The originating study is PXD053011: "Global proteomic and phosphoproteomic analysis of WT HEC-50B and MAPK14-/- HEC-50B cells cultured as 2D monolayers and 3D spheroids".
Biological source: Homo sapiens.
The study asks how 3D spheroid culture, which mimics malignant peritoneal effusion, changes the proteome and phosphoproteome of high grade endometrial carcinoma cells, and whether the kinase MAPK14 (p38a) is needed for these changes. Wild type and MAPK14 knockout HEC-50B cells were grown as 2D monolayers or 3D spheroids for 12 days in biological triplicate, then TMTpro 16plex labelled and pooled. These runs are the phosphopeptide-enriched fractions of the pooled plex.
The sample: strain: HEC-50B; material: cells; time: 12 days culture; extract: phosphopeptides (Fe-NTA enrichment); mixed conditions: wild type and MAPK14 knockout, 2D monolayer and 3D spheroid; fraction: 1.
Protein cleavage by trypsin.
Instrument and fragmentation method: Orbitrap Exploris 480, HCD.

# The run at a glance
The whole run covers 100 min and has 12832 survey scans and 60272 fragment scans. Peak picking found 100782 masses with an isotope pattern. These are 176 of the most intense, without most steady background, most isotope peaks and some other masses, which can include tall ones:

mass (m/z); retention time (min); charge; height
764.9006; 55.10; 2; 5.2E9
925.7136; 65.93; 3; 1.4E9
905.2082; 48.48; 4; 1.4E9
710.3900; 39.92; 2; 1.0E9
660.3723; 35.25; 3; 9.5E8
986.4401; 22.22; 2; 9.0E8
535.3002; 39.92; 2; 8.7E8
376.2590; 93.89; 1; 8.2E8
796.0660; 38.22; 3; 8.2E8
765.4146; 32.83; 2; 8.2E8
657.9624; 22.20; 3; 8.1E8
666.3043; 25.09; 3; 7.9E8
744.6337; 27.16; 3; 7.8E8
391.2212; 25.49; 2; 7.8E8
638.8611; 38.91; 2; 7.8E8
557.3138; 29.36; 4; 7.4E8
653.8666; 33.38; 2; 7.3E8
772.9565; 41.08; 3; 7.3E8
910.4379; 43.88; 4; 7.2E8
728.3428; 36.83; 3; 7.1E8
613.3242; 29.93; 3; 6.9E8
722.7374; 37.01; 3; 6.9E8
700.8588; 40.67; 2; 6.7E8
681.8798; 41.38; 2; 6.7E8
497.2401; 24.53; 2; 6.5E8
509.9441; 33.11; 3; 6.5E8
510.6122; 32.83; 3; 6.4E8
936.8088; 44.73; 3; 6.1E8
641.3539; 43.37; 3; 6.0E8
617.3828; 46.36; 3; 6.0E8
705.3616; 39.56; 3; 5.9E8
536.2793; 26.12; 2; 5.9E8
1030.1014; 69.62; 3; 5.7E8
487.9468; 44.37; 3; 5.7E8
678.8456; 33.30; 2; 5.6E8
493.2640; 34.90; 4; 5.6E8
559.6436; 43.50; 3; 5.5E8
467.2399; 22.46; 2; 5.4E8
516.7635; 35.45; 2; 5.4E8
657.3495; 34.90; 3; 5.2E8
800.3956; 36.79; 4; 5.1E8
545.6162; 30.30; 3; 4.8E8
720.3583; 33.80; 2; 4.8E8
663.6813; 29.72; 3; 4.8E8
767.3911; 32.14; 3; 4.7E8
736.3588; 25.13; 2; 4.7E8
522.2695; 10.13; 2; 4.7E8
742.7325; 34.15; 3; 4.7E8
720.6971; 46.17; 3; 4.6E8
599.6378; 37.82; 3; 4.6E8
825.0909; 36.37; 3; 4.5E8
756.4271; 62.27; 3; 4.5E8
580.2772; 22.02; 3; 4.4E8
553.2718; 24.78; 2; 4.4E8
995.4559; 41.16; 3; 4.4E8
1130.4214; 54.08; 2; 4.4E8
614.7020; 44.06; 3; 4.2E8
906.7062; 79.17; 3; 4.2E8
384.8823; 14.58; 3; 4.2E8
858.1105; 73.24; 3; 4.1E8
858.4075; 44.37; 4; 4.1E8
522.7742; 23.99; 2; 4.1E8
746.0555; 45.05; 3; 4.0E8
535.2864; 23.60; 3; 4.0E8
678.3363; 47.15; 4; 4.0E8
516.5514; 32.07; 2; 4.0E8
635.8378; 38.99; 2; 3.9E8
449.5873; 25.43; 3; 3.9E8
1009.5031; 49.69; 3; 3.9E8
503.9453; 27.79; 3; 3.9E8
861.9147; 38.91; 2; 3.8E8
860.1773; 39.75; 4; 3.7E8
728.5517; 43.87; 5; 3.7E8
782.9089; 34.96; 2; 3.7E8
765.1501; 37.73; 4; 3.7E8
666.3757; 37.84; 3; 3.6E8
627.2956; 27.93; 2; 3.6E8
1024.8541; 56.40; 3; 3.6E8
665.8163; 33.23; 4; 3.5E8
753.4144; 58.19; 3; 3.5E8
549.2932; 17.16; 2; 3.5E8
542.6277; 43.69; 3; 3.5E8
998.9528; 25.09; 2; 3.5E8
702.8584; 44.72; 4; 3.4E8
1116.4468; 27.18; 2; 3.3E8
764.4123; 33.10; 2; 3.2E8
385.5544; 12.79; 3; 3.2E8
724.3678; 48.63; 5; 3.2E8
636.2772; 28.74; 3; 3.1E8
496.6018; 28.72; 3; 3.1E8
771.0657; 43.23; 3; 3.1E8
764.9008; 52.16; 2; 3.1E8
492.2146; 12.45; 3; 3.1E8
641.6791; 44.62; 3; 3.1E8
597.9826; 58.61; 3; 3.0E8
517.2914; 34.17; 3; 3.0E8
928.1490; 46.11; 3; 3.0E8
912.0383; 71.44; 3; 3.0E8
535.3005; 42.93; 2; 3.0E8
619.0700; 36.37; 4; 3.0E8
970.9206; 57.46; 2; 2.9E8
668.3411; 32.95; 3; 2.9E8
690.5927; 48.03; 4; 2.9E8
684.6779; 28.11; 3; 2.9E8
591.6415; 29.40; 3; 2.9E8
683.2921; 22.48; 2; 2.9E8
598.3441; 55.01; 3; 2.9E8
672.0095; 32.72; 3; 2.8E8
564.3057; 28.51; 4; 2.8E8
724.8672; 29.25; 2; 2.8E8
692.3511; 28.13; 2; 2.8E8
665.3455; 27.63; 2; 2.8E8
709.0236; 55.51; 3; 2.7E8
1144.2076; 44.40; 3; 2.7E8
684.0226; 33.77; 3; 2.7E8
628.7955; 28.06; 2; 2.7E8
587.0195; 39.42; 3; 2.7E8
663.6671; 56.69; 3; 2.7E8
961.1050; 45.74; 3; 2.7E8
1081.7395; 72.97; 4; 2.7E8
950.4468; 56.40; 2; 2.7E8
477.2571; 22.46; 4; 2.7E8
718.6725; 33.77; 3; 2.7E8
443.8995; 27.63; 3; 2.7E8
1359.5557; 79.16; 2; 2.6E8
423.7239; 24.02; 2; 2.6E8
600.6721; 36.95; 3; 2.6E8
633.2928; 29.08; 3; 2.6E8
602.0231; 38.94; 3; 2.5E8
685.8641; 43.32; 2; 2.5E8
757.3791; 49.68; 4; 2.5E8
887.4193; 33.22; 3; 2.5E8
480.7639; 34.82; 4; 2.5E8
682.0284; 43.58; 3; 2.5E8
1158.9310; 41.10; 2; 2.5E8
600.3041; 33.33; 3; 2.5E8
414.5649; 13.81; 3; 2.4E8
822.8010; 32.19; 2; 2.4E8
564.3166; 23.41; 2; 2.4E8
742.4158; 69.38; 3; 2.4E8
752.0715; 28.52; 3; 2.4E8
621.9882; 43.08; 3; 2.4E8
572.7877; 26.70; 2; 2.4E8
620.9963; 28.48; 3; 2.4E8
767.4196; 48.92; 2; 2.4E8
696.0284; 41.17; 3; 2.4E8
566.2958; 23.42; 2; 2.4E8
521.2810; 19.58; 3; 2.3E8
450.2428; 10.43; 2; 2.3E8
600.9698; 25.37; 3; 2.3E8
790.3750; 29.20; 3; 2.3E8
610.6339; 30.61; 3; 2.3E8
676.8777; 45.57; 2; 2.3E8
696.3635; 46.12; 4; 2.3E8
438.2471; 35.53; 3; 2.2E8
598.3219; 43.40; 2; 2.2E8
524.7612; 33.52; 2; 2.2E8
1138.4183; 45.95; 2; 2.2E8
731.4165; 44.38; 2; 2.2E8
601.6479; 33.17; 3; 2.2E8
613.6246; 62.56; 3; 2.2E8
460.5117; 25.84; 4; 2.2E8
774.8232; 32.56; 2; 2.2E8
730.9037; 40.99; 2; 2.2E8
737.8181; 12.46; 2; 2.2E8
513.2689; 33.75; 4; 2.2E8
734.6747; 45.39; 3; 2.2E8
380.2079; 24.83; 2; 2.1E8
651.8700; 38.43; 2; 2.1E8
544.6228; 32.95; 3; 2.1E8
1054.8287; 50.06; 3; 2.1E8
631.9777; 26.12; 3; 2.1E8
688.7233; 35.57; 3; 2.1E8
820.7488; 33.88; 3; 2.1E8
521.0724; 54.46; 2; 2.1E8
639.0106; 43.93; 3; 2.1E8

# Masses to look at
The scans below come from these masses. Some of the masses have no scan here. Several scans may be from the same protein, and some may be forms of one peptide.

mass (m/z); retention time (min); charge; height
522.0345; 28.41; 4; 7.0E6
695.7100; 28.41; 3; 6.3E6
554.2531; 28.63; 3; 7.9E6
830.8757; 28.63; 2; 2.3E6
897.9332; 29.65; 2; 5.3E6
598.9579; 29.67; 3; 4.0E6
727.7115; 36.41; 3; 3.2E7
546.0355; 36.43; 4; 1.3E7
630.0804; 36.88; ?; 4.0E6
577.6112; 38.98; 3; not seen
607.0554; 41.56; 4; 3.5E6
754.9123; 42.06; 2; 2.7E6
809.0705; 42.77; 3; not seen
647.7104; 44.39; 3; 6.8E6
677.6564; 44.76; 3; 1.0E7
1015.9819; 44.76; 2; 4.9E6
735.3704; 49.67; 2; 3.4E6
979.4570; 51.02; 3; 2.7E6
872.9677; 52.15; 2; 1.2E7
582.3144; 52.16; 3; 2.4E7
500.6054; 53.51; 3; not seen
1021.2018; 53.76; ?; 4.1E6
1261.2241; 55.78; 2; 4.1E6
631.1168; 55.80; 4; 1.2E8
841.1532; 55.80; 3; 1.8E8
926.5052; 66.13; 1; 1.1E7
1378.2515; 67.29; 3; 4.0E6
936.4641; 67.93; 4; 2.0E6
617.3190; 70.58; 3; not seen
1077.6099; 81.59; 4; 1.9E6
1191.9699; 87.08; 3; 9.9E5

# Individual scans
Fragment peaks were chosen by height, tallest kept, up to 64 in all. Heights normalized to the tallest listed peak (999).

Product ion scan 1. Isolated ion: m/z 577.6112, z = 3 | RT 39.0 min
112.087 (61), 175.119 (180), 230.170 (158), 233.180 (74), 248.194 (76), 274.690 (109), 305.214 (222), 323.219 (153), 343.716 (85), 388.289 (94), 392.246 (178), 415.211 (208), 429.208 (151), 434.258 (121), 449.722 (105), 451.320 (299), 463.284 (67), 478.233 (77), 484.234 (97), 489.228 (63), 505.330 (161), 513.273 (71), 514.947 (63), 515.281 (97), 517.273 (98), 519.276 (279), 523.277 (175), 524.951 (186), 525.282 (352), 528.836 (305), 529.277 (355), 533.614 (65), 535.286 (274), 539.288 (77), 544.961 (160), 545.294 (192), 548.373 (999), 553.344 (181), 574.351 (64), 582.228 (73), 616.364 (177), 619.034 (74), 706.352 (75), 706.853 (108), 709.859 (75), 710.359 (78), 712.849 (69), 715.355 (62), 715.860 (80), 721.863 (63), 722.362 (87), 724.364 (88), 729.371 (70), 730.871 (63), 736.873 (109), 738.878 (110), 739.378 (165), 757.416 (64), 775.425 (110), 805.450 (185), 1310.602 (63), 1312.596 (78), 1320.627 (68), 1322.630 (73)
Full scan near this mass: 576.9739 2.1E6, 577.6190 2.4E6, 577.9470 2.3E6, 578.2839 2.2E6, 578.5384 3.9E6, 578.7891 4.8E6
Fragment assignments: nothing assigned
ID: none found

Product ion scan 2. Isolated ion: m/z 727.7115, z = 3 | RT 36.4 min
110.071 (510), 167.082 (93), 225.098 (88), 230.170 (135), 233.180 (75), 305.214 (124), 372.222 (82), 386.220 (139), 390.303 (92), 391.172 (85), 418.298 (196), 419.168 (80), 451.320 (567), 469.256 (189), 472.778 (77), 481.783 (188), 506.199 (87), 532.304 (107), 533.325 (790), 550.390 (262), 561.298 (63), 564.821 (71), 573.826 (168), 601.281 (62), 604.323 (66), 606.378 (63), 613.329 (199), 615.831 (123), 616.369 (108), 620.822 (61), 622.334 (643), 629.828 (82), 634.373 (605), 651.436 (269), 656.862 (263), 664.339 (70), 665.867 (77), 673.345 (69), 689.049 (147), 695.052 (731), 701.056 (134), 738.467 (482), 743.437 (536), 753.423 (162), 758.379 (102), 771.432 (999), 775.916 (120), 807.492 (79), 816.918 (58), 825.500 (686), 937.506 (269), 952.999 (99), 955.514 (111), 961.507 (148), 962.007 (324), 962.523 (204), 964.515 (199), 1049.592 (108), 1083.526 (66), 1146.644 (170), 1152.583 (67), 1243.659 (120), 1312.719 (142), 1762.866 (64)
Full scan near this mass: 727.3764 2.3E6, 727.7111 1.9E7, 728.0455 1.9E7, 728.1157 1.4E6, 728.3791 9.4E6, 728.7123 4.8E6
Fragment assignments: y1 = 451.320 | y2 = 550.390 | y3 = 651.436 | y4 = 738.467 | y5 = 825.500 | y6++ = 481.783 | y7 = 1049.592 | y8 = 1146.644 | y8++ = 573.826 | b1 = 418.298 | b2 = 533.325 | b3 = 634.373 | b4 = 771.432 | b4++ = 386.220 | y5-H2O = 807.492 | y6-H2O++ = 472.778 | y8-H2O++ = 564.821 | y10-H3PO4 = 1312.719 | y10-H3PO4++ = 656.862 | y12-H3PO4++ = 775.916 | b4-H2O = 753.423 | b6-H3PO4 = 937.506 | b6-H3PO4++ = 469.256 | b8-H3PO4++ = 561.298 | b8-H2O++ = 601.281 | b9-H3PO4++ = 629.828 | b10-H3PO4++ = 673.345 | b13-H3PO4++ = 816.918 | a1 = 390.303 | a3 = 606.378 | a4 = 743.437 | precursor-H3PO4+++ = 695.052 | internal SH = 225.098 | immonium H = 110.071 | tag ion = 305.214
ID: (tmtpro)-IDTHPS(ph)PSHSSTVK(tmtpro), 0.99

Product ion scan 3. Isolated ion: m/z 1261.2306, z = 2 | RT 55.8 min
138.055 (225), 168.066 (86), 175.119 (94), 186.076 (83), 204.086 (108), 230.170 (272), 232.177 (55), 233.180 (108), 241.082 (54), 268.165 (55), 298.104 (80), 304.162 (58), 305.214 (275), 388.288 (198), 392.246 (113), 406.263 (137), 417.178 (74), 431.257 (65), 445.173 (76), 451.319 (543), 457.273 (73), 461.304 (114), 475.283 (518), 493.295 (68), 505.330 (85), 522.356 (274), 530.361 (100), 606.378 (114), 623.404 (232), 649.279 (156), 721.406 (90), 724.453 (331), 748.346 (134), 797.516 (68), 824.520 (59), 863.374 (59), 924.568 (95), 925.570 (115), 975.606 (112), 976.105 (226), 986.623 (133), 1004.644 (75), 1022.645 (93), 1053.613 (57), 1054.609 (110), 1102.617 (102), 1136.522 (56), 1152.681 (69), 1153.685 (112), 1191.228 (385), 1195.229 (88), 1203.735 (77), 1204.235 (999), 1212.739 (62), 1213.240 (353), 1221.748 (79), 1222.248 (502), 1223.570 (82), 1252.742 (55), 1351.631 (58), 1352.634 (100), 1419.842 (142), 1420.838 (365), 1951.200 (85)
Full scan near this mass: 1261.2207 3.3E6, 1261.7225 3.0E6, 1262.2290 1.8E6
Fragment assignments: y1 = 451.319 | y2 = 522.356 | y3 = 623.404 | y4 = 724.453 | y6 = 924.568 | y7 = 1053.613 | y8 = 1152.681 | y11 = 1419.842 | b1 = 406.263 | b4 = 1102.617 | y2-NH3 = 505.330 | y3-NH3 = 606.378 | b2-H3PO4 = 475.283 | b4-H3PO4 = 1004.644 | internal PAV = 268.165 | internal PK(tmtpro)PAV = 797.516 | tag ion = 305.214
ID: (tmtpro)-TS(ph)PK(tmtpro)PAVVETVTTAK(tmtpro), 0.99

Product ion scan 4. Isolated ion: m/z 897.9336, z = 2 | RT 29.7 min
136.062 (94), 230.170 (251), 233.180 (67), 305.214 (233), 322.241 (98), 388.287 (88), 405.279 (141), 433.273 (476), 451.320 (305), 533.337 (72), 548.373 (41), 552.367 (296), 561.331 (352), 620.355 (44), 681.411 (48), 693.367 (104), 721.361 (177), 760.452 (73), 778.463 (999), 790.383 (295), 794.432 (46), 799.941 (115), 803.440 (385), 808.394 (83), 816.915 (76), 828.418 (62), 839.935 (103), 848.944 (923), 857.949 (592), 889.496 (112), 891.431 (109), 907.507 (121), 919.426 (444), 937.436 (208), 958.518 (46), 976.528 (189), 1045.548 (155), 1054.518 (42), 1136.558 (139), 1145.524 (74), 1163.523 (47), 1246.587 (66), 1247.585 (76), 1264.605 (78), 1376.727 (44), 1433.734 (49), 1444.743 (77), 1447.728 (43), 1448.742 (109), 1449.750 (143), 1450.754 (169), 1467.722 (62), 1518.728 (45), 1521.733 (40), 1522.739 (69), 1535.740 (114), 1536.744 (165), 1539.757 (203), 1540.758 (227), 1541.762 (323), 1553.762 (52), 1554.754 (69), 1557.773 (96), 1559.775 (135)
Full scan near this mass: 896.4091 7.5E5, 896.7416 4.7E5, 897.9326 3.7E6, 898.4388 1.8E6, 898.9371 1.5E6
Fragment assignments: y1 = 451.320 | y2 = 552.367 | y3 = 681.411 | y4 = 778.463 | y5 = 907.507 | b1 = 433.273 | b2 = 561.331 | b3 = 721.361 | y4-H2O = 760.452 | y5-H2O = 889.496 | y6-H3PO4 = 976.528 | y7-H3PO4 = 1136.558 | y8-H3PO4 = 1264.605 | b4-H3PO4 = 790.383 | b5-H3PO4 = 919.426 | b7-H3PO4 = 1145.524 | a1 = 405.279 | a2 = 533.337 | a3 = 693.367 | precursor-H3PO4++ = 848.944 | tag ion = 305.214
ID: (tmtpro)-QQC(cam)S(ph)EPETK(tmtpro), 0.99

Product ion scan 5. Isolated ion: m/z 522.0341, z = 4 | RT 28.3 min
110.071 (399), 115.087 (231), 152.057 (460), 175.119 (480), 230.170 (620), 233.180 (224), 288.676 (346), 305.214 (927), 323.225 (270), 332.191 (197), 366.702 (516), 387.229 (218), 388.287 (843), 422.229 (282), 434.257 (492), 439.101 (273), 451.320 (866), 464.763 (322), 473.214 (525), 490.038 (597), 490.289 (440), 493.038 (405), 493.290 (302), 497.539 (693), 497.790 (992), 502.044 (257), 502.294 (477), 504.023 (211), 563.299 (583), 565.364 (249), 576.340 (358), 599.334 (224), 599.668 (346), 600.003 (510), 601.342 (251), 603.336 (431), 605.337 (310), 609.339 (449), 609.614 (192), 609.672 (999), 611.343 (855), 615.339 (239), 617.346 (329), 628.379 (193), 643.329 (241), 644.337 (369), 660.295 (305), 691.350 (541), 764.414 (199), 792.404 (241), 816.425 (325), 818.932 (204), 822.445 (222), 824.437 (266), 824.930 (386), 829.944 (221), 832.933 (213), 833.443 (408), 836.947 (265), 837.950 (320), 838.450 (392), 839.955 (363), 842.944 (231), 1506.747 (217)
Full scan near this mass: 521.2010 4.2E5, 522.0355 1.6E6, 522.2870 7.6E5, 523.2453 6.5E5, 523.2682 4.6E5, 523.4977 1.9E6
Fragment assignments: y1 = 451.320 | y6++ = 628.379 | b2 = 576.340 | b2++ = 288.676 | b3++ = 332.191 | b4-H3PO4++ = 366.702 | precursor-H3PO4++++ = 497.539 | tag ion = 305.214 | precursor-H3PO4++++ isotope = 497.790
ID: (tmtpro)-RDSS(ph)GGK(tmtpro)EEK(tmtpro), 0.90

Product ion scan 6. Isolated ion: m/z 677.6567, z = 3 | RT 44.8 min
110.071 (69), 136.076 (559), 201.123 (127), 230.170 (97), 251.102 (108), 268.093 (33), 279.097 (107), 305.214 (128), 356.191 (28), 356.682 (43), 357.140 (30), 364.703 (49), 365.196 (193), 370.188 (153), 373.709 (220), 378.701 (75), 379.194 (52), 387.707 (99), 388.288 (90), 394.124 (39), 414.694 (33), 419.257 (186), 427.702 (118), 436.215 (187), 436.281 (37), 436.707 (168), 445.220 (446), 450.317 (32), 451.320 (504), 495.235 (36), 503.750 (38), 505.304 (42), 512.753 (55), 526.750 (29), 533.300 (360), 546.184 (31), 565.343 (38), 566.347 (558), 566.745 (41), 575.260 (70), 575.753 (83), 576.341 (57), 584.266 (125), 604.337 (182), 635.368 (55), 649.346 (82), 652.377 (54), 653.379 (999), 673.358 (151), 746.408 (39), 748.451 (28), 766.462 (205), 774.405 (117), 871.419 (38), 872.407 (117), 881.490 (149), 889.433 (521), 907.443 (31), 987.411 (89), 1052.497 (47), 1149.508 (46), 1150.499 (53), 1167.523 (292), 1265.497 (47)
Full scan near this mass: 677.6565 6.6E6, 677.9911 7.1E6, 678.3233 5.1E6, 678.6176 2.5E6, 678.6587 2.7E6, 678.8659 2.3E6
Fragment assignments: y1 = 451.320 | y2 = 566.347 | y3 = 653.379 | y4 = 766.462 | y5 = 881.490 | b1 = 419.257 | b2 = 533.300 | b3 = 604.337 | b6 = 987.411 | b8 = 1265.497 | y3-H2O = 635.368 | y4-H2O = 748.451 | b4-H3PO4 = 673.358 | b5-H3PO4 = 774.405 | b6-H3PO4 = 889.433 | b7-H3PO4 = 1052.497 | b8-H3PO4 = 1167.523 | a2 = 505.304 | a3 = 576.341 | internal LS = 201.123 | internal DY-CO = 251.102 | internal DY = 279.097 | internal DYD = 394.124 | immonium Y = 136.076 | tag ion = 305.214
ID: (tmtpro)-NNAS(ph)TDYDLSDK(tmtpro), 0.90; (tmtpro)-NNAST(ph)DYDLSDK(tmtpro), 0.10
Localization is not certain.

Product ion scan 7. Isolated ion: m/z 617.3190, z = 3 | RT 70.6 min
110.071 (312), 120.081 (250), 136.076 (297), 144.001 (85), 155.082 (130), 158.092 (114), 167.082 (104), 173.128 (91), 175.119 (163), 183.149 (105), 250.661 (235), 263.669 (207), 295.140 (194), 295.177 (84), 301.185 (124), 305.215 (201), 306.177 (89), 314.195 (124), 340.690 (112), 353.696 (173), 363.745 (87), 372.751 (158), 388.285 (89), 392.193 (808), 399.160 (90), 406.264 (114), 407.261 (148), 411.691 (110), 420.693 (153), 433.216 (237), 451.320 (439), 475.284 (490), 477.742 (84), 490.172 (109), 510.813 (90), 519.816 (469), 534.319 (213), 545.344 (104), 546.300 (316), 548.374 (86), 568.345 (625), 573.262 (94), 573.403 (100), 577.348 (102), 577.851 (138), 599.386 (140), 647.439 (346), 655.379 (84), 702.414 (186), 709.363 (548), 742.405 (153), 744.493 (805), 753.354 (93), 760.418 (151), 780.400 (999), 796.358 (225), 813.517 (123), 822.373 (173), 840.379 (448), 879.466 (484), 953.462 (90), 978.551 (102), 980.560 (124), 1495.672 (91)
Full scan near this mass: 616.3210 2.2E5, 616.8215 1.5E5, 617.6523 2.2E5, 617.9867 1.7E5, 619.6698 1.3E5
Fragment assignments: y1 = 175.119 | y4 = 433.216 | y5 = 546.300 | y6 = 709.363 | y7 = 780.400 | y8 = 879.466 | b1 = 406.264 | b2 = 573.262 | y1-NH3 = 158.092 | b2-H3PO4 = 475.284 | b4-H2O = 753.354 | b5-H3PO4 = 760.418 | b5-H2O = 840.379 | b6-H2O = 953.462 | immonium Y = 136.076 | tag ion = 305.215
ID: (tmtpro)-TS(ph)PTSLVAYINGSR, 0.99

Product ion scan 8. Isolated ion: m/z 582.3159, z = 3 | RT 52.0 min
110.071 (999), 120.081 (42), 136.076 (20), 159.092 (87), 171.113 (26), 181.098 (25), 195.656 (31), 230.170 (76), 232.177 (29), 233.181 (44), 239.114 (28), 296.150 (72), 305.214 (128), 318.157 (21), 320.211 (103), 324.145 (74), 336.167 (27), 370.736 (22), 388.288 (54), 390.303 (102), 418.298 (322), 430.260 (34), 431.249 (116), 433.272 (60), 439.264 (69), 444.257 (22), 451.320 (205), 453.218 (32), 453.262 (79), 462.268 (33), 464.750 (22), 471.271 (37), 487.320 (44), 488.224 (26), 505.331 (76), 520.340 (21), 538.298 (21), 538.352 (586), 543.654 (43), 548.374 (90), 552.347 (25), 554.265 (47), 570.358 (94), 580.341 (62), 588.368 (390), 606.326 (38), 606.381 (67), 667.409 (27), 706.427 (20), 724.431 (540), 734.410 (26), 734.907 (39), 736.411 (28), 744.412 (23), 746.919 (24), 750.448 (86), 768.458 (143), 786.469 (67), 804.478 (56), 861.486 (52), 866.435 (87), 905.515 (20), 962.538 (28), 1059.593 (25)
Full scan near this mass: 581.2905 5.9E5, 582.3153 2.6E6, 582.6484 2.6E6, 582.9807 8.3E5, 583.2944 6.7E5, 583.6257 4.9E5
Fragment assignments: y1 = 451.320 | y2 = 538.352 | y3 = 724.431 | y4 = 861.486 | y4++ = 431.249 | y5 = 962.538 | y6 = 1059.593 | b1 = 418.298 | b2 = 505.331 | y2-H2O = 520.340 | y3-H2O = 706.427 | b2-H2O = 487.320 | b3-H3PO4 = 588.368 | b5-H3PO4 = 786.469 | b5-H2O = 866.435 | b6-H3PO4++ = 462.268 | a1 = 390.303 | internal TH = 239.114 | internal HW-CO = 296.150 | internal PTH-H2O = 318.157 | internal HW = 324.145 | internal PTH = 336.167 | immonium H = 110.071 | immonium W = 159.092 | tag ion = 305.214
ID: (tmtpro)-IST(ph)PTHWSK(tmtpro), 0.95

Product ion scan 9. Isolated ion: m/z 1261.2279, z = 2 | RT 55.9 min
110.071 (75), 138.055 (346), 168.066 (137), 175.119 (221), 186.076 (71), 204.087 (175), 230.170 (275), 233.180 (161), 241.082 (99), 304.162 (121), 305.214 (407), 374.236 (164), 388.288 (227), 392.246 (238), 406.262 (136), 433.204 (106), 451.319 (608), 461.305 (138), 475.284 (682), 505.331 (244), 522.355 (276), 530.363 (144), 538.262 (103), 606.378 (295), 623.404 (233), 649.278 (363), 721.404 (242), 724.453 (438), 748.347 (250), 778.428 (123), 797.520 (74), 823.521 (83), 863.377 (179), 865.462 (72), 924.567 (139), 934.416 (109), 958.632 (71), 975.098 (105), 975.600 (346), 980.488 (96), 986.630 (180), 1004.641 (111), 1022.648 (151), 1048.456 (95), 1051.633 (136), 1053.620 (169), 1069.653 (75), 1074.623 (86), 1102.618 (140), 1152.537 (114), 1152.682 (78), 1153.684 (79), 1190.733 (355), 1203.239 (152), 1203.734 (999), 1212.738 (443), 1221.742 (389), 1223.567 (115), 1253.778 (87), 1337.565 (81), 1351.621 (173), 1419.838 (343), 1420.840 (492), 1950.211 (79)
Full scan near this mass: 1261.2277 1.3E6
The same precursor as scan 3 and at about the same time. Shared peaks include that scan's y1, y2, y3, y4, y6, y7, y8 and y11.
Fragment assignments: y1 = 451.319 | y2 = 522.355 | y3 = 623.404 | y4 = 724.453 | y5 = 823.521 | y6 = 924.567 | y7 = 1053.620 | y8 = 1152.682 | y11 = 1419.838 | y13++ = 975.098 | b1 = 406.262 | b4 = 1102.618 | y2-NH3 = 505.331 | y3-NH3 = 606.378 | b2-H3PO4 = 475.284 | b4-H3PO4 = 1004.641 | a4 = 1074.623 | internal PK(tmtpro)PAV = 797.520 | tag ion = 305.214 | y8 isotope = 1153.684 | y11 isotope = 1420.840
ID: (tmtpro)-TS(ph)PK(tmtpro)PAVVETVTTAK(tmtpro), 0.99

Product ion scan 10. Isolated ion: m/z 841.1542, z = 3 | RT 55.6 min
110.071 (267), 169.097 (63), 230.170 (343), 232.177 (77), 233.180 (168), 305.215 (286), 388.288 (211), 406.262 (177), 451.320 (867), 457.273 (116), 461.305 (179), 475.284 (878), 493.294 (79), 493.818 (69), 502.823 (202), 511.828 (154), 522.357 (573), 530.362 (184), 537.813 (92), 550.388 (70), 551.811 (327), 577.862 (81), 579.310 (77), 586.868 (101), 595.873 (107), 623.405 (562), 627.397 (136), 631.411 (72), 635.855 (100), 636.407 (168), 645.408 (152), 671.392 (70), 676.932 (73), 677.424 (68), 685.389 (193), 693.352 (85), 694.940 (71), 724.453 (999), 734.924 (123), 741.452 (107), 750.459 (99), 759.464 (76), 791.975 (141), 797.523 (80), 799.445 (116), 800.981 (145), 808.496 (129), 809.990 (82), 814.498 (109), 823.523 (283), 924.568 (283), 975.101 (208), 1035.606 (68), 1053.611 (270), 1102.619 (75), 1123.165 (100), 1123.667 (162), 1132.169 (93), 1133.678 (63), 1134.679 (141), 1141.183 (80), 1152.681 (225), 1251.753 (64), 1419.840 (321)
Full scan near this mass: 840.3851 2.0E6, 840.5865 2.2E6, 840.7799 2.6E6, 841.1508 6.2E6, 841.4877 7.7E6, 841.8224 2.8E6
The same neutral mass as scan 9, in a different charge state and at about the same time. Recurring here: scan 9's y3, y4, y5, y6, y7, y8, y11 and y13++.
Fragment assignments: y1 = 451.320 | y2 = 522.357 | y3 = 623.405 | y4 = 724.453 | y5 = 823.523 | y6 = 924.568 | y7 = 1053.611 | y8 = 1152.681 | y9 = 1251.753 | y11 = 1419.840 | y13++ = 975.101 | b1 = 406.262 | b4 = 1102.619 | b4++ = 551.811 | b6++ = 635.855 | b7++ = 685.389 | b8++ = 734.924 | b9++ = 799.445 | y7-H2O = 1035.606 | y8-H2O = 1134.679 | b2-H3PO4 = 475.284 | b4-H3PO4++ = 502.823 | b6-H3PO4++ = 586.868 | b7-H3PO4++ = 636.407 | b9-H3PO4++ = 750.459 | b10-H3PO4++ = 800.981 | precursor-H3PO4+++ = 808.496 | internal PA = 169.097 | internal PK(tmtpro) = 530.362 | internal PK(tmtpro)PAV = 797.523 | tag ion = 305.215
ID: (tmtpro)-TS(ph)PK(tmtpro)PAVVETVTTAK(tmtpro), 0.99

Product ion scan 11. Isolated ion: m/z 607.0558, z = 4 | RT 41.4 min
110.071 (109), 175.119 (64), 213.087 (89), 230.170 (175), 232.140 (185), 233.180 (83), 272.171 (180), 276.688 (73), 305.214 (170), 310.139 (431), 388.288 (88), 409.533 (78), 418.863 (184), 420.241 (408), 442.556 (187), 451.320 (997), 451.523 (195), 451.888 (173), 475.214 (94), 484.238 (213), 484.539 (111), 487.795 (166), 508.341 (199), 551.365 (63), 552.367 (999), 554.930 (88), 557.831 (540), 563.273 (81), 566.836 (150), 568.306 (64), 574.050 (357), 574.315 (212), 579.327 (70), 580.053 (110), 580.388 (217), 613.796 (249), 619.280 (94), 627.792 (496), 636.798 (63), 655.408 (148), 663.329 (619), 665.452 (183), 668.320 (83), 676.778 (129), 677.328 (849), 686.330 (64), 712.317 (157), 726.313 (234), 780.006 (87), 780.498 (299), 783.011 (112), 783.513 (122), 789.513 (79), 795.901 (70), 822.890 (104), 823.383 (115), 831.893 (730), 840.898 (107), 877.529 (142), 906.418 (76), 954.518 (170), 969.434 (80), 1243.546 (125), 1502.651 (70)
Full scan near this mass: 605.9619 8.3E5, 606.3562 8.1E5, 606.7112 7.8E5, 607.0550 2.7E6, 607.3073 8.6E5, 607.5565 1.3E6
Fragment assignments: y1 = 451.320 | y2 = 552.367 | y2++ = 276.688 | y3 = 665.452 | y5 = 877.529 | y6++ = 487.795 | b1 = 420.241 | b8++ = 676.778 | b8+++ = 451.523 | b9++ = 726.313 | b6-H3PO4 = 969.434 | b7-H3PO4++ = 563.273 | b8-H3PO4++ = 627.792 | b9-H3PO4++ = 677.328 | b12-H3PO4++ = 831.893 | internal PD = 213.087 | internal PPD = 310.139 | immonium H = 110.071 | tag ion = 305.214
ID: (tmtpro)-DHS(ph)NNDREVPPDLTK(tmtpro), 0.99

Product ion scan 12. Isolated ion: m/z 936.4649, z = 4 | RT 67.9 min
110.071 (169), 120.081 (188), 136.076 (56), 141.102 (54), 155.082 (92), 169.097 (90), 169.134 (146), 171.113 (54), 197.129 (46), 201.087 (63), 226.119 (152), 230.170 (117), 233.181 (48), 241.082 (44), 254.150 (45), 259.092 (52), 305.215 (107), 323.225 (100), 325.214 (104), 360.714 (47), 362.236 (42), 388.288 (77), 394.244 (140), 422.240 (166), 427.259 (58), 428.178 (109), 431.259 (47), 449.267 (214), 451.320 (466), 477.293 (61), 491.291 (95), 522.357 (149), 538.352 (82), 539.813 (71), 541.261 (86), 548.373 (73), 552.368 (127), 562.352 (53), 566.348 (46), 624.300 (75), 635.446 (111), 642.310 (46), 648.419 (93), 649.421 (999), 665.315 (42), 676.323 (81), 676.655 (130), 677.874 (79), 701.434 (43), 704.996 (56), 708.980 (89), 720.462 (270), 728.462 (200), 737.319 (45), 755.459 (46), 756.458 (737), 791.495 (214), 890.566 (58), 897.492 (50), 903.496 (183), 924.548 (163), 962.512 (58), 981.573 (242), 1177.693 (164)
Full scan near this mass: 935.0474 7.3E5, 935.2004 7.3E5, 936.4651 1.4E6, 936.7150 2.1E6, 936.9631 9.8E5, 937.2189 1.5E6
Fragment assignments: y1 = 451.320 | y2 = 552.368 | y3 = 649.421 | y3++ = 325.214 | y4 = 720.462 | y5 = 791.495 | y6 = 890.566 | b1 = 362.236 | b2 = 449.267 | b5 = 756.458 | b7 = 924.548 | b8 = 981.573 | b10 = 1177.693 | b2-H2O = 431.259 | a5 = 728.462 | internal PA-CO = 141.102 | internal GP = 155.082 | internal PA = 169.097 | internal PV-CO = 169.134 | internal VA = 171.113 | internal PV = 197.129 | internal EA = 201.087 | internal PAG = 226.119 | internal EE-H2O = 241.082 | internal GPV = 254.150 | internal EE = 259.092 | internal PAGPV = 422.240 | internal PSQD = 428.178 | internal PSQDI = 541.261 | internal PVPSQD = 624.300 | internal PSQDIT = 642.310 | tag ion = 305.215
ID: (tmtpro)-GSPPLPAGPVPSQDITLS(ph)S(ph)EEEAEVAAPTK(tmtpro), 0.20; (tmtpro)-GSPPLPAGPVPS(ph)QDITLS(ph)SEEEAEVAAPTK(tmtpro), 0.20; (tmtpro)-GSPPLPAGPVPS(ph)QDITLSS(ph)EEEAEVAAPTK(tmtpro), 0.15; (tmtpro)-GSPPLPAGPVPS(ph)QDIT(ph)LSSEEEAEVAAPTK(tmtpro), 0.10; another sequence or form, 0.35
Localization is not certain.

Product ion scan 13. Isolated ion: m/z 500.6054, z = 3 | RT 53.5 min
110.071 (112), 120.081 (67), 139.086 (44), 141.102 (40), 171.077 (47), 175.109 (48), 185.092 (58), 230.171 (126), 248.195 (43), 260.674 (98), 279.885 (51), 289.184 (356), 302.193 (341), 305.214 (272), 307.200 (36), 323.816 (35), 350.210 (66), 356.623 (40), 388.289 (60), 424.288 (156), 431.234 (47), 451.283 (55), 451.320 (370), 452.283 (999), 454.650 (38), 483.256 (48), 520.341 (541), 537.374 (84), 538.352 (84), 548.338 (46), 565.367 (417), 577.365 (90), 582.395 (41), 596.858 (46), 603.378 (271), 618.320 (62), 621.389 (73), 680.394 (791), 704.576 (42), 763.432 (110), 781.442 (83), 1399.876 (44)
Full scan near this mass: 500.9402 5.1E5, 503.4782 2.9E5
Fragment assignments: y1 = 451.320 | y2 = 618.320 | b1 = 452.283 | b2 = 565.367 | b3 = 680.394 | b4 = 781.442 | y2-H3PO4 = 520.341 | y2-H3PO4++ = 260.674 | y3-H3PO4 = 621.389 | b4-H2O = 763.432 | a1 = 424.288 | a2 = 537.374 | immonium F = 120.081 | tag ion = 305.214
ID: (tmtpro)-FIDTTS(ph)K(tmtpro), 0.98

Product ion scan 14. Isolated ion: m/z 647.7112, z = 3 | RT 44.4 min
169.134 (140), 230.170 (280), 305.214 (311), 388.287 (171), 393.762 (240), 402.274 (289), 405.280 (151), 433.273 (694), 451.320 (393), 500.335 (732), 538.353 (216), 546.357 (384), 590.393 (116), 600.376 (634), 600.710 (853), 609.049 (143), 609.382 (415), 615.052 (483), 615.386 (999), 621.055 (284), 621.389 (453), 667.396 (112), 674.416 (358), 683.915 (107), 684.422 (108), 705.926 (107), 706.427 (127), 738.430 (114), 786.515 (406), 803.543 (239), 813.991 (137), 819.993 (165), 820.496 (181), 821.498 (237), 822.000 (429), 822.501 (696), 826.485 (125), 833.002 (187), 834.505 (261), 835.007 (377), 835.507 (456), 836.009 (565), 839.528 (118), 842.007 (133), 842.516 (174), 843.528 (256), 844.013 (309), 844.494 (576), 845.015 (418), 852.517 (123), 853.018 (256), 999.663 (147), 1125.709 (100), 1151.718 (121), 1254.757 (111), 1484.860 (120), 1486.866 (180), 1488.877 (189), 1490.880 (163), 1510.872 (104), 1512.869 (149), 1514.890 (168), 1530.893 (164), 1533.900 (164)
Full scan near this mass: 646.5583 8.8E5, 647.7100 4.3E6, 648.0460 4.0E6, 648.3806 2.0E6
Fragment assignments: y1 = 451.320 | y4 = 803.543 | y4++ = 402.274 | y6 = 999.663 | y6++ = 500.335 | b1 = 433.273 | b2 = 546.357 | b3 = 674.416 | y2-NH3 = 590.393 | y4-NH3 = 786.515 | y4-NH3++ = 393.762 | a1 = 405.280 | precursor-H3PO4+++ = 615.052 | tag ion = 305.214 | precursor-H3PO4+++ isotope = 615.386
ID: (tmtpro)-QIQTS(ph)PVPVRK(tmtpro), 0.90; (tmtpro)-QIQT(ph)SPVPVRK(tmtpro), 0.05
Localization is not certain.

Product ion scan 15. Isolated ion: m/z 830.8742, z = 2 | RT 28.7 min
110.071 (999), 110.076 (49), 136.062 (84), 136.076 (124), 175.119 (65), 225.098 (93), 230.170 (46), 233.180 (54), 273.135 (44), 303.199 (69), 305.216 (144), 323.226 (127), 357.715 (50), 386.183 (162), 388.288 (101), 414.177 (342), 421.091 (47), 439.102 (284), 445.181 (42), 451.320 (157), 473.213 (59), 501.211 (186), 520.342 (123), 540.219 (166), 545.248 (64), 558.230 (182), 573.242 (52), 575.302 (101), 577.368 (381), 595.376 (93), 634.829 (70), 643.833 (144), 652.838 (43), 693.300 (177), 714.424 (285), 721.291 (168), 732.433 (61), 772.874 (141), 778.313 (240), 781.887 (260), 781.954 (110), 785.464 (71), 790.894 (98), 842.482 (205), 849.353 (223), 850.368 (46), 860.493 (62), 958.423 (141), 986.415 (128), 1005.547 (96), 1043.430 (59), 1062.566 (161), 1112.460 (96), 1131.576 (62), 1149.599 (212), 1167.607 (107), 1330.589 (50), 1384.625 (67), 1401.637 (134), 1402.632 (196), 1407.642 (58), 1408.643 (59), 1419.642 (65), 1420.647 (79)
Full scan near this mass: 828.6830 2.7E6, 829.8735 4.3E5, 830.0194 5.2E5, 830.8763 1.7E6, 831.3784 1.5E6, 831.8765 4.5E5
Fragment assignments: y1 = 451.320 | y10 = 1384.625 | b3 = 414.177 | b4 = 501.211 | b5 = 558.230 | b6 = 721.291 | b7 = 778.313 | b8 = 849.353 | b9 = 986.415 | b10 = 1043.430 | y2-H3PO4 = 520.342 | y3-H3PO4 = 577.368 | y4-H3PO4 = 714.424 | y5-H3PO4 = 785.464 | y6-H3PO4 = 842.482 | y7-H3PO4 = 1005.547 | y8-H3PO4 = 1062.566 | y9-H3PO4 = 1149.599 | y9-H3PO4++ = 575.302 | y10-H3PO4++ = 643.833 | b5-H2O = 540.219 | b11-H3PO4 = 1112.460 | a3 = 386.183 | a4 = 473.213 | a6 = 693.300 | precursor-H3PO4++ = 781.887 | internal HS = 225.098 | internal YHSG = 445.181 | immonium H = 110.071 | immonium Y = 136.076 | tag ion = 305.216
ID: (ac)-AYHSGYGAHGS(ph)K(tmtpro), 0.99

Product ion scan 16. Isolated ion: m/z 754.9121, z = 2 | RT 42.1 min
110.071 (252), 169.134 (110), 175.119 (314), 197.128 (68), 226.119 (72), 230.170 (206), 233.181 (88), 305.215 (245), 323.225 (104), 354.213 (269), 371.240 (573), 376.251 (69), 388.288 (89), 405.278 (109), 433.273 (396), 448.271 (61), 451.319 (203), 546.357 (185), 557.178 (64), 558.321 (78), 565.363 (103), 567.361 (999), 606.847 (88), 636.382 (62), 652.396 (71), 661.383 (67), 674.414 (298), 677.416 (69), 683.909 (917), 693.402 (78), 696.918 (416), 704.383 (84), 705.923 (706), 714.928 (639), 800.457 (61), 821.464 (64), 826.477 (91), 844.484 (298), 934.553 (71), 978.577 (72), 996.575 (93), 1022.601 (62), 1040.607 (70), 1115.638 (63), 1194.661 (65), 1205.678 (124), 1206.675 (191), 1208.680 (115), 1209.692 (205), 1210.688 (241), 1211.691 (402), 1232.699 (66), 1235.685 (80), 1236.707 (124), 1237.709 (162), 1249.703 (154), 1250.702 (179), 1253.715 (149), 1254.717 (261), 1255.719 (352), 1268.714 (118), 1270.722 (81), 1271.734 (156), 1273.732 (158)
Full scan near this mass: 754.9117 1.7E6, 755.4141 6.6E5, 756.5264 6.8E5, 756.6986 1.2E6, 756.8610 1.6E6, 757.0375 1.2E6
Compared with scan 14, the neutral mass is about 432.30 Da lighter. Recurring here: scan 14's b1, b2 and b3. Shifted by that mass: that scan's y4 to 371.240 (y3 here), y6 to 567.361 (y5 here).
Fragment assignments: y1 = 175.119 | y3 = 371.240 | y5 = 567.361 | b1 = 433.273 | b2 = 546.357 | b3 = 674.414 | y3-NH3 = 354.213 | y6-H3PO4 = 636.382 | y9-H3PO4 = 978.577 | b5-H3PO4 = 844.484 | b7-H3PO4 = 1040.607 | a1 = 405.278 | precursor-H3PO4++ = 705.923 | tag ion = 305.215
ID: (tmtpro)-QIQTS(ph)PVPVR, 0.95

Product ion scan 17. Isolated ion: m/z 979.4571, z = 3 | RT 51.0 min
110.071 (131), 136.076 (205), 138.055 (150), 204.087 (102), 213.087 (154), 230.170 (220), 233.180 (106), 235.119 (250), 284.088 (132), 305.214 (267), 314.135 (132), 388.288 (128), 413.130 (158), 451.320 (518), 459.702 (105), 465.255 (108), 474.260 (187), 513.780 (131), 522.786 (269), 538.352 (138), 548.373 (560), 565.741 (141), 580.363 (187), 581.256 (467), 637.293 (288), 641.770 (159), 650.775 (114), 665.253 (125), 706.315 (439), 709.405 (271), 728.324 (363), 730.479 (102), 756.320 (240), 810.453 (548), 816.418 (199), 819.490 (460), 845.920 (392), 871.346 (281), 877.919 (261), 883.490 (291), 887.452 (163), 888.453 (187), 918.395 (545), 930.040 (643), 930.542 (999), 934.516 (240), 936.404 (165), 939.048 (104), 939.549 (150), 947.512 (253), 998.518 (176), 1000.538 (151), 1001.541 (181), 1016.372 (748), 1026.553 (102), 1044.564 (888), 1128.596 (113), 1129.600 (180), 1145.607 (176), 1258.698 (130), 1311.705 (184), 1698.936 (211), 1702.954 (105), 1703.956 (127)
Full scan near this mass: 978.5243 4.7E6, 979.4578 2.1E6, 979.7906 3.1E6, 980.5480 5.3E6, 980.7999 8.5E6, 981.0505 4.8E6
Fragment assignments: y1 = 451.320 | y2 = 580.363 | y3 = 709.405 | y4 = 810.453 | y5 = 947.512 | y5++ = 474.260 | y6 = 1044.564 | y6++ = 522.786 | y7 = 1145.607 | y8 = 1258.698 | b3 = 637.293 | b6 = 1016.372 | y5-H2O++ = 465.255 | y6-H2O = 1026.553 | y6-H2O++ = 513.780 | y7-NH3 = 1128.596 | b4-H3PO4 = 706.315 | b6-H3PO4 = 918.395 | internal PDT = 314.135 | immonium H = 110.071 | immonium Y = 136.076 | tag ion = 305.214
ID: (tmtpro)-GC(cam)DS(ph)PDPDTSYVLTPHTEEK(tmtpro), 0.99

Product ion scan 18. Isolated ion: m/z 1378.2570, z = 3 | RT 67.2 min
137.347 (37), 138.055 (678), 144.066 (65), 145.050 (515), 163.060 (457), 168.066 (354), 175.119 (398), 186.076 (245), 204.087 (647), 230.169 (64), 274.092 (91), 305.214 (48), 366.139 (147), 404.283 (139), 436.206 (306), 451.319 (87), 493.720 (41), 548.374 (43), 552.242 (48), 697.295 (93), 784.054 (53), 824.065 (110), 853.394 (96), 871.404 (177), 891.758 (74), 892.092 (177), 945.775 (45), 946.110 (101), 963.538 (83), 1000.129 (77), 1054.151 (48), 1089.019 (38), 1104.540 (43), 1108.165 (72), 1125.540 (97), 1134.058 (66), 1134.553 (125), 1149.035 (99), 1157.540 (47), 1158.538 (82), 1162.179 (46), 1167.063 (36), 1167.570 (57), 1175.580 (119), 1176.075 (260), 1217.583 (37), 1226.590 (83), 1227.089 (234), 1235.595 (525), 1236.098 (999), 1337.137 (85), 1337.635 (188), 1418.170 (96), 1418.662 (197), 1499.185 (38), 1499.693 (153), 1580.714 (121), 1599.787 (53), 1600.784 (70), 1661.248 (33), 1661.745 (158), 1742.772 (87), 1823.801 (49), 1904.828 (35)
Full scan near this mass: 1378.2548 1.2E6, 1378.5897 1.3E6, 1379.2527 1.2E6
Fragment assignments: y1 = 175.119 | y4 = 552.242 | y6 = 871.404 | y6++ = 436.206 | y7++ = 493.720 | b1 = 404.283 | y6-H2O = 853.394 | oxonium HexNAc fragment = 138.055 | oxonium HexNAc fragment = 144.066 | oxonium HexNAc-2H2O = 168.066 | oxonium HexNAc-H2O = 186.076 | oxonium HexNAc = 204.087 | oxonium HexHexNAc = 366.139 | Y1+++ = 824.065 | Y2+++ = 891.758 | Y3+++ = 945.775 | Y0++ = 1134.058 | Y1++ = 1235.595 | Y2++ = 1337.137 | Y3++ = 1418.170 | Y4++ = 1499.185 | tag ion = 305.214 | Y2+++ isotope = 892.092 | Y3+++ isotope = 946.110 | Y0++ isotope = 1134.553 | Y1++ isotope = 1236.098 | Y2++ isotope = 1337.635 | Y3++ isotope = 1418.662
ID: (tmtpro)-VWNSTFIEDYRDFDR with an N-glycan of about 1865 Da, composition not settled, taking the precursor as the M+1 isotope peak, 0.90

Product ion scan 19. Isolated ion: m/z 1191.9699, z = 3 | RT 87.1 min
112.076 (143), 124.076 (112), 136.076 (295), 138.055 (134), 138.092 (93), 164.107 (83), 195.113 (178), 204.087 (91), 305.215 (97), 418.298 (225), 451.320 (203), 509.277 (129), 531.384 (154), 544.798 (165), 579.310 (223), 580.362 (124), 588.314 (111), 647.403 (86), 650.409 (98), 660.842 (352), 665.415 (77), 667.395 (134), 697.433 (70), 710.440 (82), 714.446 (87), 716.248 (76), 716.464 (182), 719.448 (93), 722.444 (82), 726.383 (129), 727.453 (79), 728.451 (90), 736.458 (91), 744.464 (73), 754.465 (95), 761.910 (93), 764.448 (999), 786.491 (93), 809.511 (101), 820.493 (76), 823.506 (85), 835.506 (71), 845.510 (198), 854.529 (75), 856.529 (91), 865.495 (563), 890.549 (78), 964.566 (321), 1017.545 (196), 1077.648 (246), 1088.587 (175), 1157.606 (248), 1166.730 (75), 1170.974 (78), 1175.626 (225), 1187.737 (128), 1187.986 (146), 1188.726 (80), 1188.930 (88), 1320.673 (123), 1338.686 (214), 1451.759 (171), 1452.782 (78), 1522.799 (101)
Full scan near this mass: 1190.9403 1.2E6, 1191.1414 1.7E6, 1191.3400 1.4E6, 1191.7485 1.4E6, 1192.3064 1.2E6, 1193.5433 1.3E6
Fragment assignments: y1 = 451.320 | y2 = 580.362 | y3 = 667.395 | y4 = 764.448 | y5 = 865.495 | y6 = 964.566 | y7 = 1077.648 | b1 = 418.298 | b2 = 531.384 | b4 = 716.464 | b5 = 845.510 | b7 = 1017.545 | b8 = 1088.587 | b9 = 1175.626 | b10 = 1338.686 | b11 = 1451.759 | b12 = 1522.799 | b9-H2O = 1157.606 | b10-H2O = 1320.673 | immonium Y = 136.076 | tag ion = 305.215
ID: (tmtpro)-ILGQEGDASYLASEISTWDGVIVTPSEK(tmtpro), 0.99

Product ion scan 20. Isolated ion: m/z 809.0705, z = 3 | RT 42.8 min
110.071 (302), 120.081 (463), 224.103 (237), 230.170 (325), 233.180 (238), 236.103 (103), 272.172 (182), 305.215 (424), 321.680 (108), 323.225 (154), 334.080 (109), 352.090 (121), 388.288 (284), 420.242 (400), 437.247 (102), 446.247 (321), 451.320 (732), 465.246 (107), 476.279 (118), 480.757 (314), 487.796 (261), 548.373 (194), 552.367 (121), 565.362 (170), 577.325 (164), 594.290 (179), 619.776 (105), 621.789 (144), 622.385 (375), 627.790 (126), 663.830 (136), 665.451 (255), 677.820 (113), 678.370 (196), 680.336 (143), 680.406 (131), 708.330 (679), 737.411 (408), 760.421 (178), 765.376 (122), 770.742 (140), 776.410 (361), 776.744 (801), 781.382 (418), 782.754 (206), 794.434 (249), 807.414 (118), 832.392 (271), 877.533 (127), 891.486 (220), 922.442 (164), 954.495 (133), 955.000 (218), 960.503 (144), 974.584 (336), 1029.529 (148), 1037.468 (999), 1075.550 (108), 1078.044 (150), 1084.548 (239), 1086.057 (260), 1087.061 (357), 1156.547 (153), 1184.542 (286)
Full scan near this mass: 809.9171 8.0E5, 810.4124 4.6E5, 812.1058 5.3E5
Same neutral mass as scan 11, at another charge. Shared peaks include that scan's b1, y1, y2, y3, y5 and y6++.
Fragment assignments: y1 = 451.320 | y2 = 552.367 | y3 = 665.451 | y5 = 877.533 | y6 = 974.584 | y6++ = 487.796 | y10++ = 737.411 | y11++ = 794.434 | b1 = 420.242 | y14-H3PO4++ = 954.495 | b8-H3PO4++ = 627.790 | precursor-H3PO4+++ = 776.410 | immonium H = 110.071 | tag ion = 305.215 | precursor-H3PO4+++ isotope = 776.744 | y14-H3PO4++ isotope = 955.000
ID: (tmtpro)-DHS(ph)NNDREVPPDLTK(tmtpro), 0.99

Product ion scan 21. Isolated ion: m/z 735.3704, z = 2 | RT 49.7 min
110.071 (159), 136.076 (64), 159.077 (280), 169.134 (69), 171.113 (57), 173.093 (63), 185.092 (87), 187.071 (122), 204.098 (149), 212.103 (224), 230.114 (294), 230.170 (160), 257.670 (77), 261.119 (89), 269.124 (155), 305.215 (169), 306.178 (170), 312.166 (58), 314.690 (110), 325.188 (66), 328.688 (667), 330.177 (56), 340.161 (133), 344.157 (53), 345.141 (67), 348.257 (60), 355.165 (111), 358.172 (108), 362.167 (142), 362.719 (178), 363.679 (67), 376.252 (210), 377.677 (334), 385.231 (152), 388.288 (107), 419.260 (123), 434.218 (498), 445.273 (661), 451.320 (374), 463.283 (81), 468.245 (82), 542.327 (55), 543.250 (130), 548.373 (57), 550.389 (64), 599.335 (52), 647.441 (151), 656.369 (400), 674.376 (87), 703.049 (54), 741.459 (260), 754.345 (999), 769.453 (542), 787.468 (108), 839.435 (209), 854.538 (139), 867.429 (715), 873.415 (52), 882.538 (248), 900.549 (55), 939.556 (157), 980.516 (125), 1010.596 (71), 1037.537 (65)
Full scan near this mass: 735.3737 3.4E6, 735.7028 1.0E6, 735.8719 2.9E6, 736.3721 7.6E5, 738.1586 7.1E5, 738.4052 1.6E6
Fragment assignments: y2 = 204.098 | y3 = 261.119 | y4 = 362.167 | b1 = 376.252 | b2 = 543.250 | b4 = 754.345 | b5 = 867.429 | b6 = 980.516 | b7 = 1037.537 | y2-NH3 = 187.071 | y4-H2O = 344.157 | y4-NH3 = 345.141 | b2-H3PO4 = 445.273 | b3-H3PO4 = 542.327 | b4-H3PO4 = 656.369 | b5-H3PO4 = 769.453 | b6-H3PO4 = 882.538 | b7-H3PO4 = 939.556 | b8-H3PO4 = 1010.596 | a1 = 348.257 | a5 = 839.435 | internal TG = 159.077 | internal IG = 171.113 | internal AT = 173.093 | internal PN = 212.103 | internal GAT = 230.114 | internal PNL = 325.188 | tag ion = 305.215
ID: (tmtpro)-AS(ph)PNLIGATGAN, 0.99

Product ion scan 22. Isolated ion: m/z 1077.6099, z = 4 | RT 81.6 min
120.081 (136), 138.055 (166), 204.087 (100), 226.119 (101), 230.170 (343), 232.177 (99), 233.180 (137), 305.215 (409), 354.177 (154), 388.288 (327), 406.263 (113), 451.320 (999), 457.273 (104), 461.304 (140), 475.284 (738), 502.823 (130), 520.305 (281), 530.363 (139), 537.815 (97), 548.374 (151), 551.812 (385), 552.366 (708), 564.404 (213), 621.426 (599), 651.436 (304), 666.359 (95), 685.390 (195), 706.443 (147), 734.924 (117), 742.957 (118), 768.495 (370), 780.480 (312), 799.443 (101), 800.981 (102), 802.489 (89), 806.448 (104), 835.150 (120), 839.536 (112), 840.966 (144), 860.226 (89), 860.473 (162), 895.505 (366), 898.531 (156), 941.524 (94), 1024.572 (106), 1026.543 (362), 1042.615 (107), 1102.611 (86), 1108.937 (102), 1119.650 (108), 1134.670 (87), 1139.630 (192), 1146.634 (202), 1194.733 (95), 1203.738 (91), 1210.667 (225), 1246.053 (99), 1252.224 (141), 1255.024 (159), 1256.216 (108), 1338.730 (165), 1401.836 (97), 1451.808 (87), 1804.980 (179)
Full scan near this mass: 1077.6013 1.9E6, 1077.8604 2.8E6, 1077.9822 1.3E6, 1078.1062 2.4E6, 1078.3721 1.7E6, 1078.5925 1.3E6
Against scan 3, the neutral mass is about 1785.96 Da heavier. The peaks in common include scan 3's b1, b4 and y1.
Fragment assignments: y1 = 451.320 | y2 = 552.366 | y3 = 651.436 | y4 = 780.480 | y5 = 895.505 | y6 = 1026.543 | y7 = 1139.630 | y8 = 1210.667 | y9 = 1338.730 | y10 = 1451.808 | y13 = 1804.980 | b1 = 406.263 | b4 = 1102.611 | b4++ = 551.812 | b7++ = 685.390 | b8++ = 734.924 | b9++ = 799.443 | b15++ = 1252.224 | b15+++ = 835.150 | b2-H3PO4 = 475.284 | b4-H3PO4++ = 502.823 | b10-H3PO4++ = 800.981 | b10-H2O++ = 840.966 | internal PQ = 226.119 | internal PQQ = 354.177 | internal PK(tmtpro) = 530.363 | internal PQQIQA = 666.359 | internal TTAK(tmtpro) = 706.443 | tag ion = 305.215
ID: (tmtpro)-TS(ph)PK(tmtpro)PAVVETVTTAK(tmtpro)PQQIQALMDEVTK(tmtpro), 0.98

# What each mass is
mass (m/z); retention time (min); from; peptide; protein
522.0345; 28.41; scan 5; (tmtpro)-RDSS(ph)GGK(tmtpro)EEK(tmtpro); THOC2
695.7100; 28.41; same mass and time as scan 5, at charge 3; (tmtpro)-RDSS(ph)GGK(tmtpro)EEK(tmtpro); THOC2
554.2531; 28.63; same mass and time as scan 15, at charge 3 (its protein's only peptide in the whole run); (ac)-AYHSGYGAHGS(ph)K(tmtpro); YIF1A (rests on one peptide)
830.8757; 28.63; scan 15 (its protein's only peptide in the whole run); (ac)-AYHSGYGAHGS(ph)K(tmtpro); YIF1A (rests on one peptide)
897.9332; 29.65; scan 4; (tmtpro)-QQC(cam)S(ph)EPETK(tmtpro); RABL6
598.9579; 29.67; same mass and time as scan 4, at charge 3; (tmtpro)-QQC(cam)S(ph)EPETK(tmtpro); RABL6
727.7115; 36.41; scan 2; (tmtpro)-IDTHPS(ph)PSHSSTVK(tmtpro); THOC2
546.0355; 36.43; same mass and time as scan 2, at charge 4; (tmtpro)-IDTHPS(ph)PSHSSTVK(tmtpro); THOC2
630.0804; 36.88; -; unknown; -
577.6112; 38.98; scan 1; unknown; -
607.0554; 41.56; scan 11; (tmtpro)-DHS(ph)NNDREVPPDLTK(tmtpro); THOC2
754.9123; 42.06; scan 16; (tmtpro)-QIQTS(ph)PVPVR; LATS2
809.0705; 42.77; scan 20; (tmtpro)-DHS(ph)NNDREVPPDLTK(tmtpro); THOC2
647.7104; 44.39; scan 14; (tmtpro)-QIQTS(ph)PVPVRK(tmtpro) (site uncertain); LATS2
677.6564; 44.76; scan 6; (tmtpro)-NNAS(ph)TDYDLSDK(tmtpro) (site uncertain); RPL3
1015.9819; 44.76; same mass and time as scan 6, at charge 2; (tmtpro)-NNAS(ph)TDYDLSDK(tmtpro) (site uncertain); RPL3
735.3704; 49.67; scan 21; (tmtpro)-AS(ph)PNLIGATGAN; MEF2A
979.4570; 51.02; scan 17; (tmtpro)-GC(cam)DS(ph)PDPDTSYVLTPHTEEK(tmtpro); MEF2A
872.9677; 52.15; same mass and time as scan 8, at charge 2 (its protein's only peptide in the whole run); (tmtpro)-IST(ph)PTHWSK(tmtpro); CCAR1 (rests on one peptide)
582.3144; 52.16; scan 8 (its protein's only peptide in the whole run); (tmtpro)-IST(ph)PTHWSK(tmtpro); CCAR1 (rests on one peptide)
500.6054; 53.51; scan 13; (tmtpro)-FIDTTS(ph)K(tmtpro); RPL3 (or a close relative)
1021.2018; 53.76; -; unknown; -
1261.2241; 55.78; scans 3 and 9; (tmtpro)-TS(ph)PK(tmtpro)PAVVETVTTAK(tmtpro); MARS1
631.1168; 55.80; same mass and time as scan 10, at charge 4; (tmtpro)-TS(ph)PK(tmtpro)PAVVETVTTAK(tmtpro); MARS1
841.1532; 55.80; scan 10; (tmtpro)-TS(ph)PK(tmtpro)PAVVETVTTAK(tmtpro); MARS1
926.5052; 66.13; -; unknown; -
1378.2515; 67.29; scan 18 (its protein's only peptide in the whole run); (tmtpro)-VWNSTFIEDYRDFDR, glycosylated (about 1865 Da of glycan, composition uncertain), taking the precursor as the M+1 isotope peak; ITGA3 (rests on one peptide)
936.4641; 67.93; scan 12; (tmtpro)-GSPPLPAGPVPSQDITLS(ph)S(ph)EEEAEVAAPTK(tmtpro) (only a guess); RABL6, if the peptide is right
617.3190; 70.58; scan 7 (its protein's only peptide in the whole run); (tmtpro)-TS(ph)PTSLVAYINGSR; GLIS3 (rests on one peptide)
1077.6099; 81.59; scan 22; (tmtpro)-TS(ph)PK(tmtpro)PAVVETVTTAK(tmtpro)PQQIQALMDEVTK(tmtpro); MARS1
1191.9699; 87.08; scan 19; (tmtpro)-ILGQEGDASYLASEISTWDGVIVTPSEK(tmtpro); ILF2

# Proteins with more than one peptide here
- Scans 2, 5, 11 and 20: 3 peptides of THO complex subunit 2 (THOC2, Q8NI27). These scans cover residues 1412-1425, 1484-1498 and 1574-1583 of its 1593 residues.
- Scans 3, 9, 10 and 22: 2 peptides of Methionine--tRNA ligase, cytoplasmic (MARS1, P56192). These scans cover residues 824-851 of its 900 residues.
- Scans 6 and 13: 2 peptides of Large ribosomal subunit protein uL3 (RPL3, P39023). These scans cover residues 301-312 and 367-373 of its 403 residues. 1 of the peptides could also come from a close relative.
- Scans 14 and 16: 2 peptides of Serine/threonine-protein kinase LATS2 (LATS2, Q9NRM7). These scans cover residues 572-582 of its 1088 residues.
- Scans 17 and 21: 2 peptides of Myocyte-specific enhancer factor 2A (MEF2A, Q02078). These scans cover residues 95-114 and 234-245 of its 507 residues.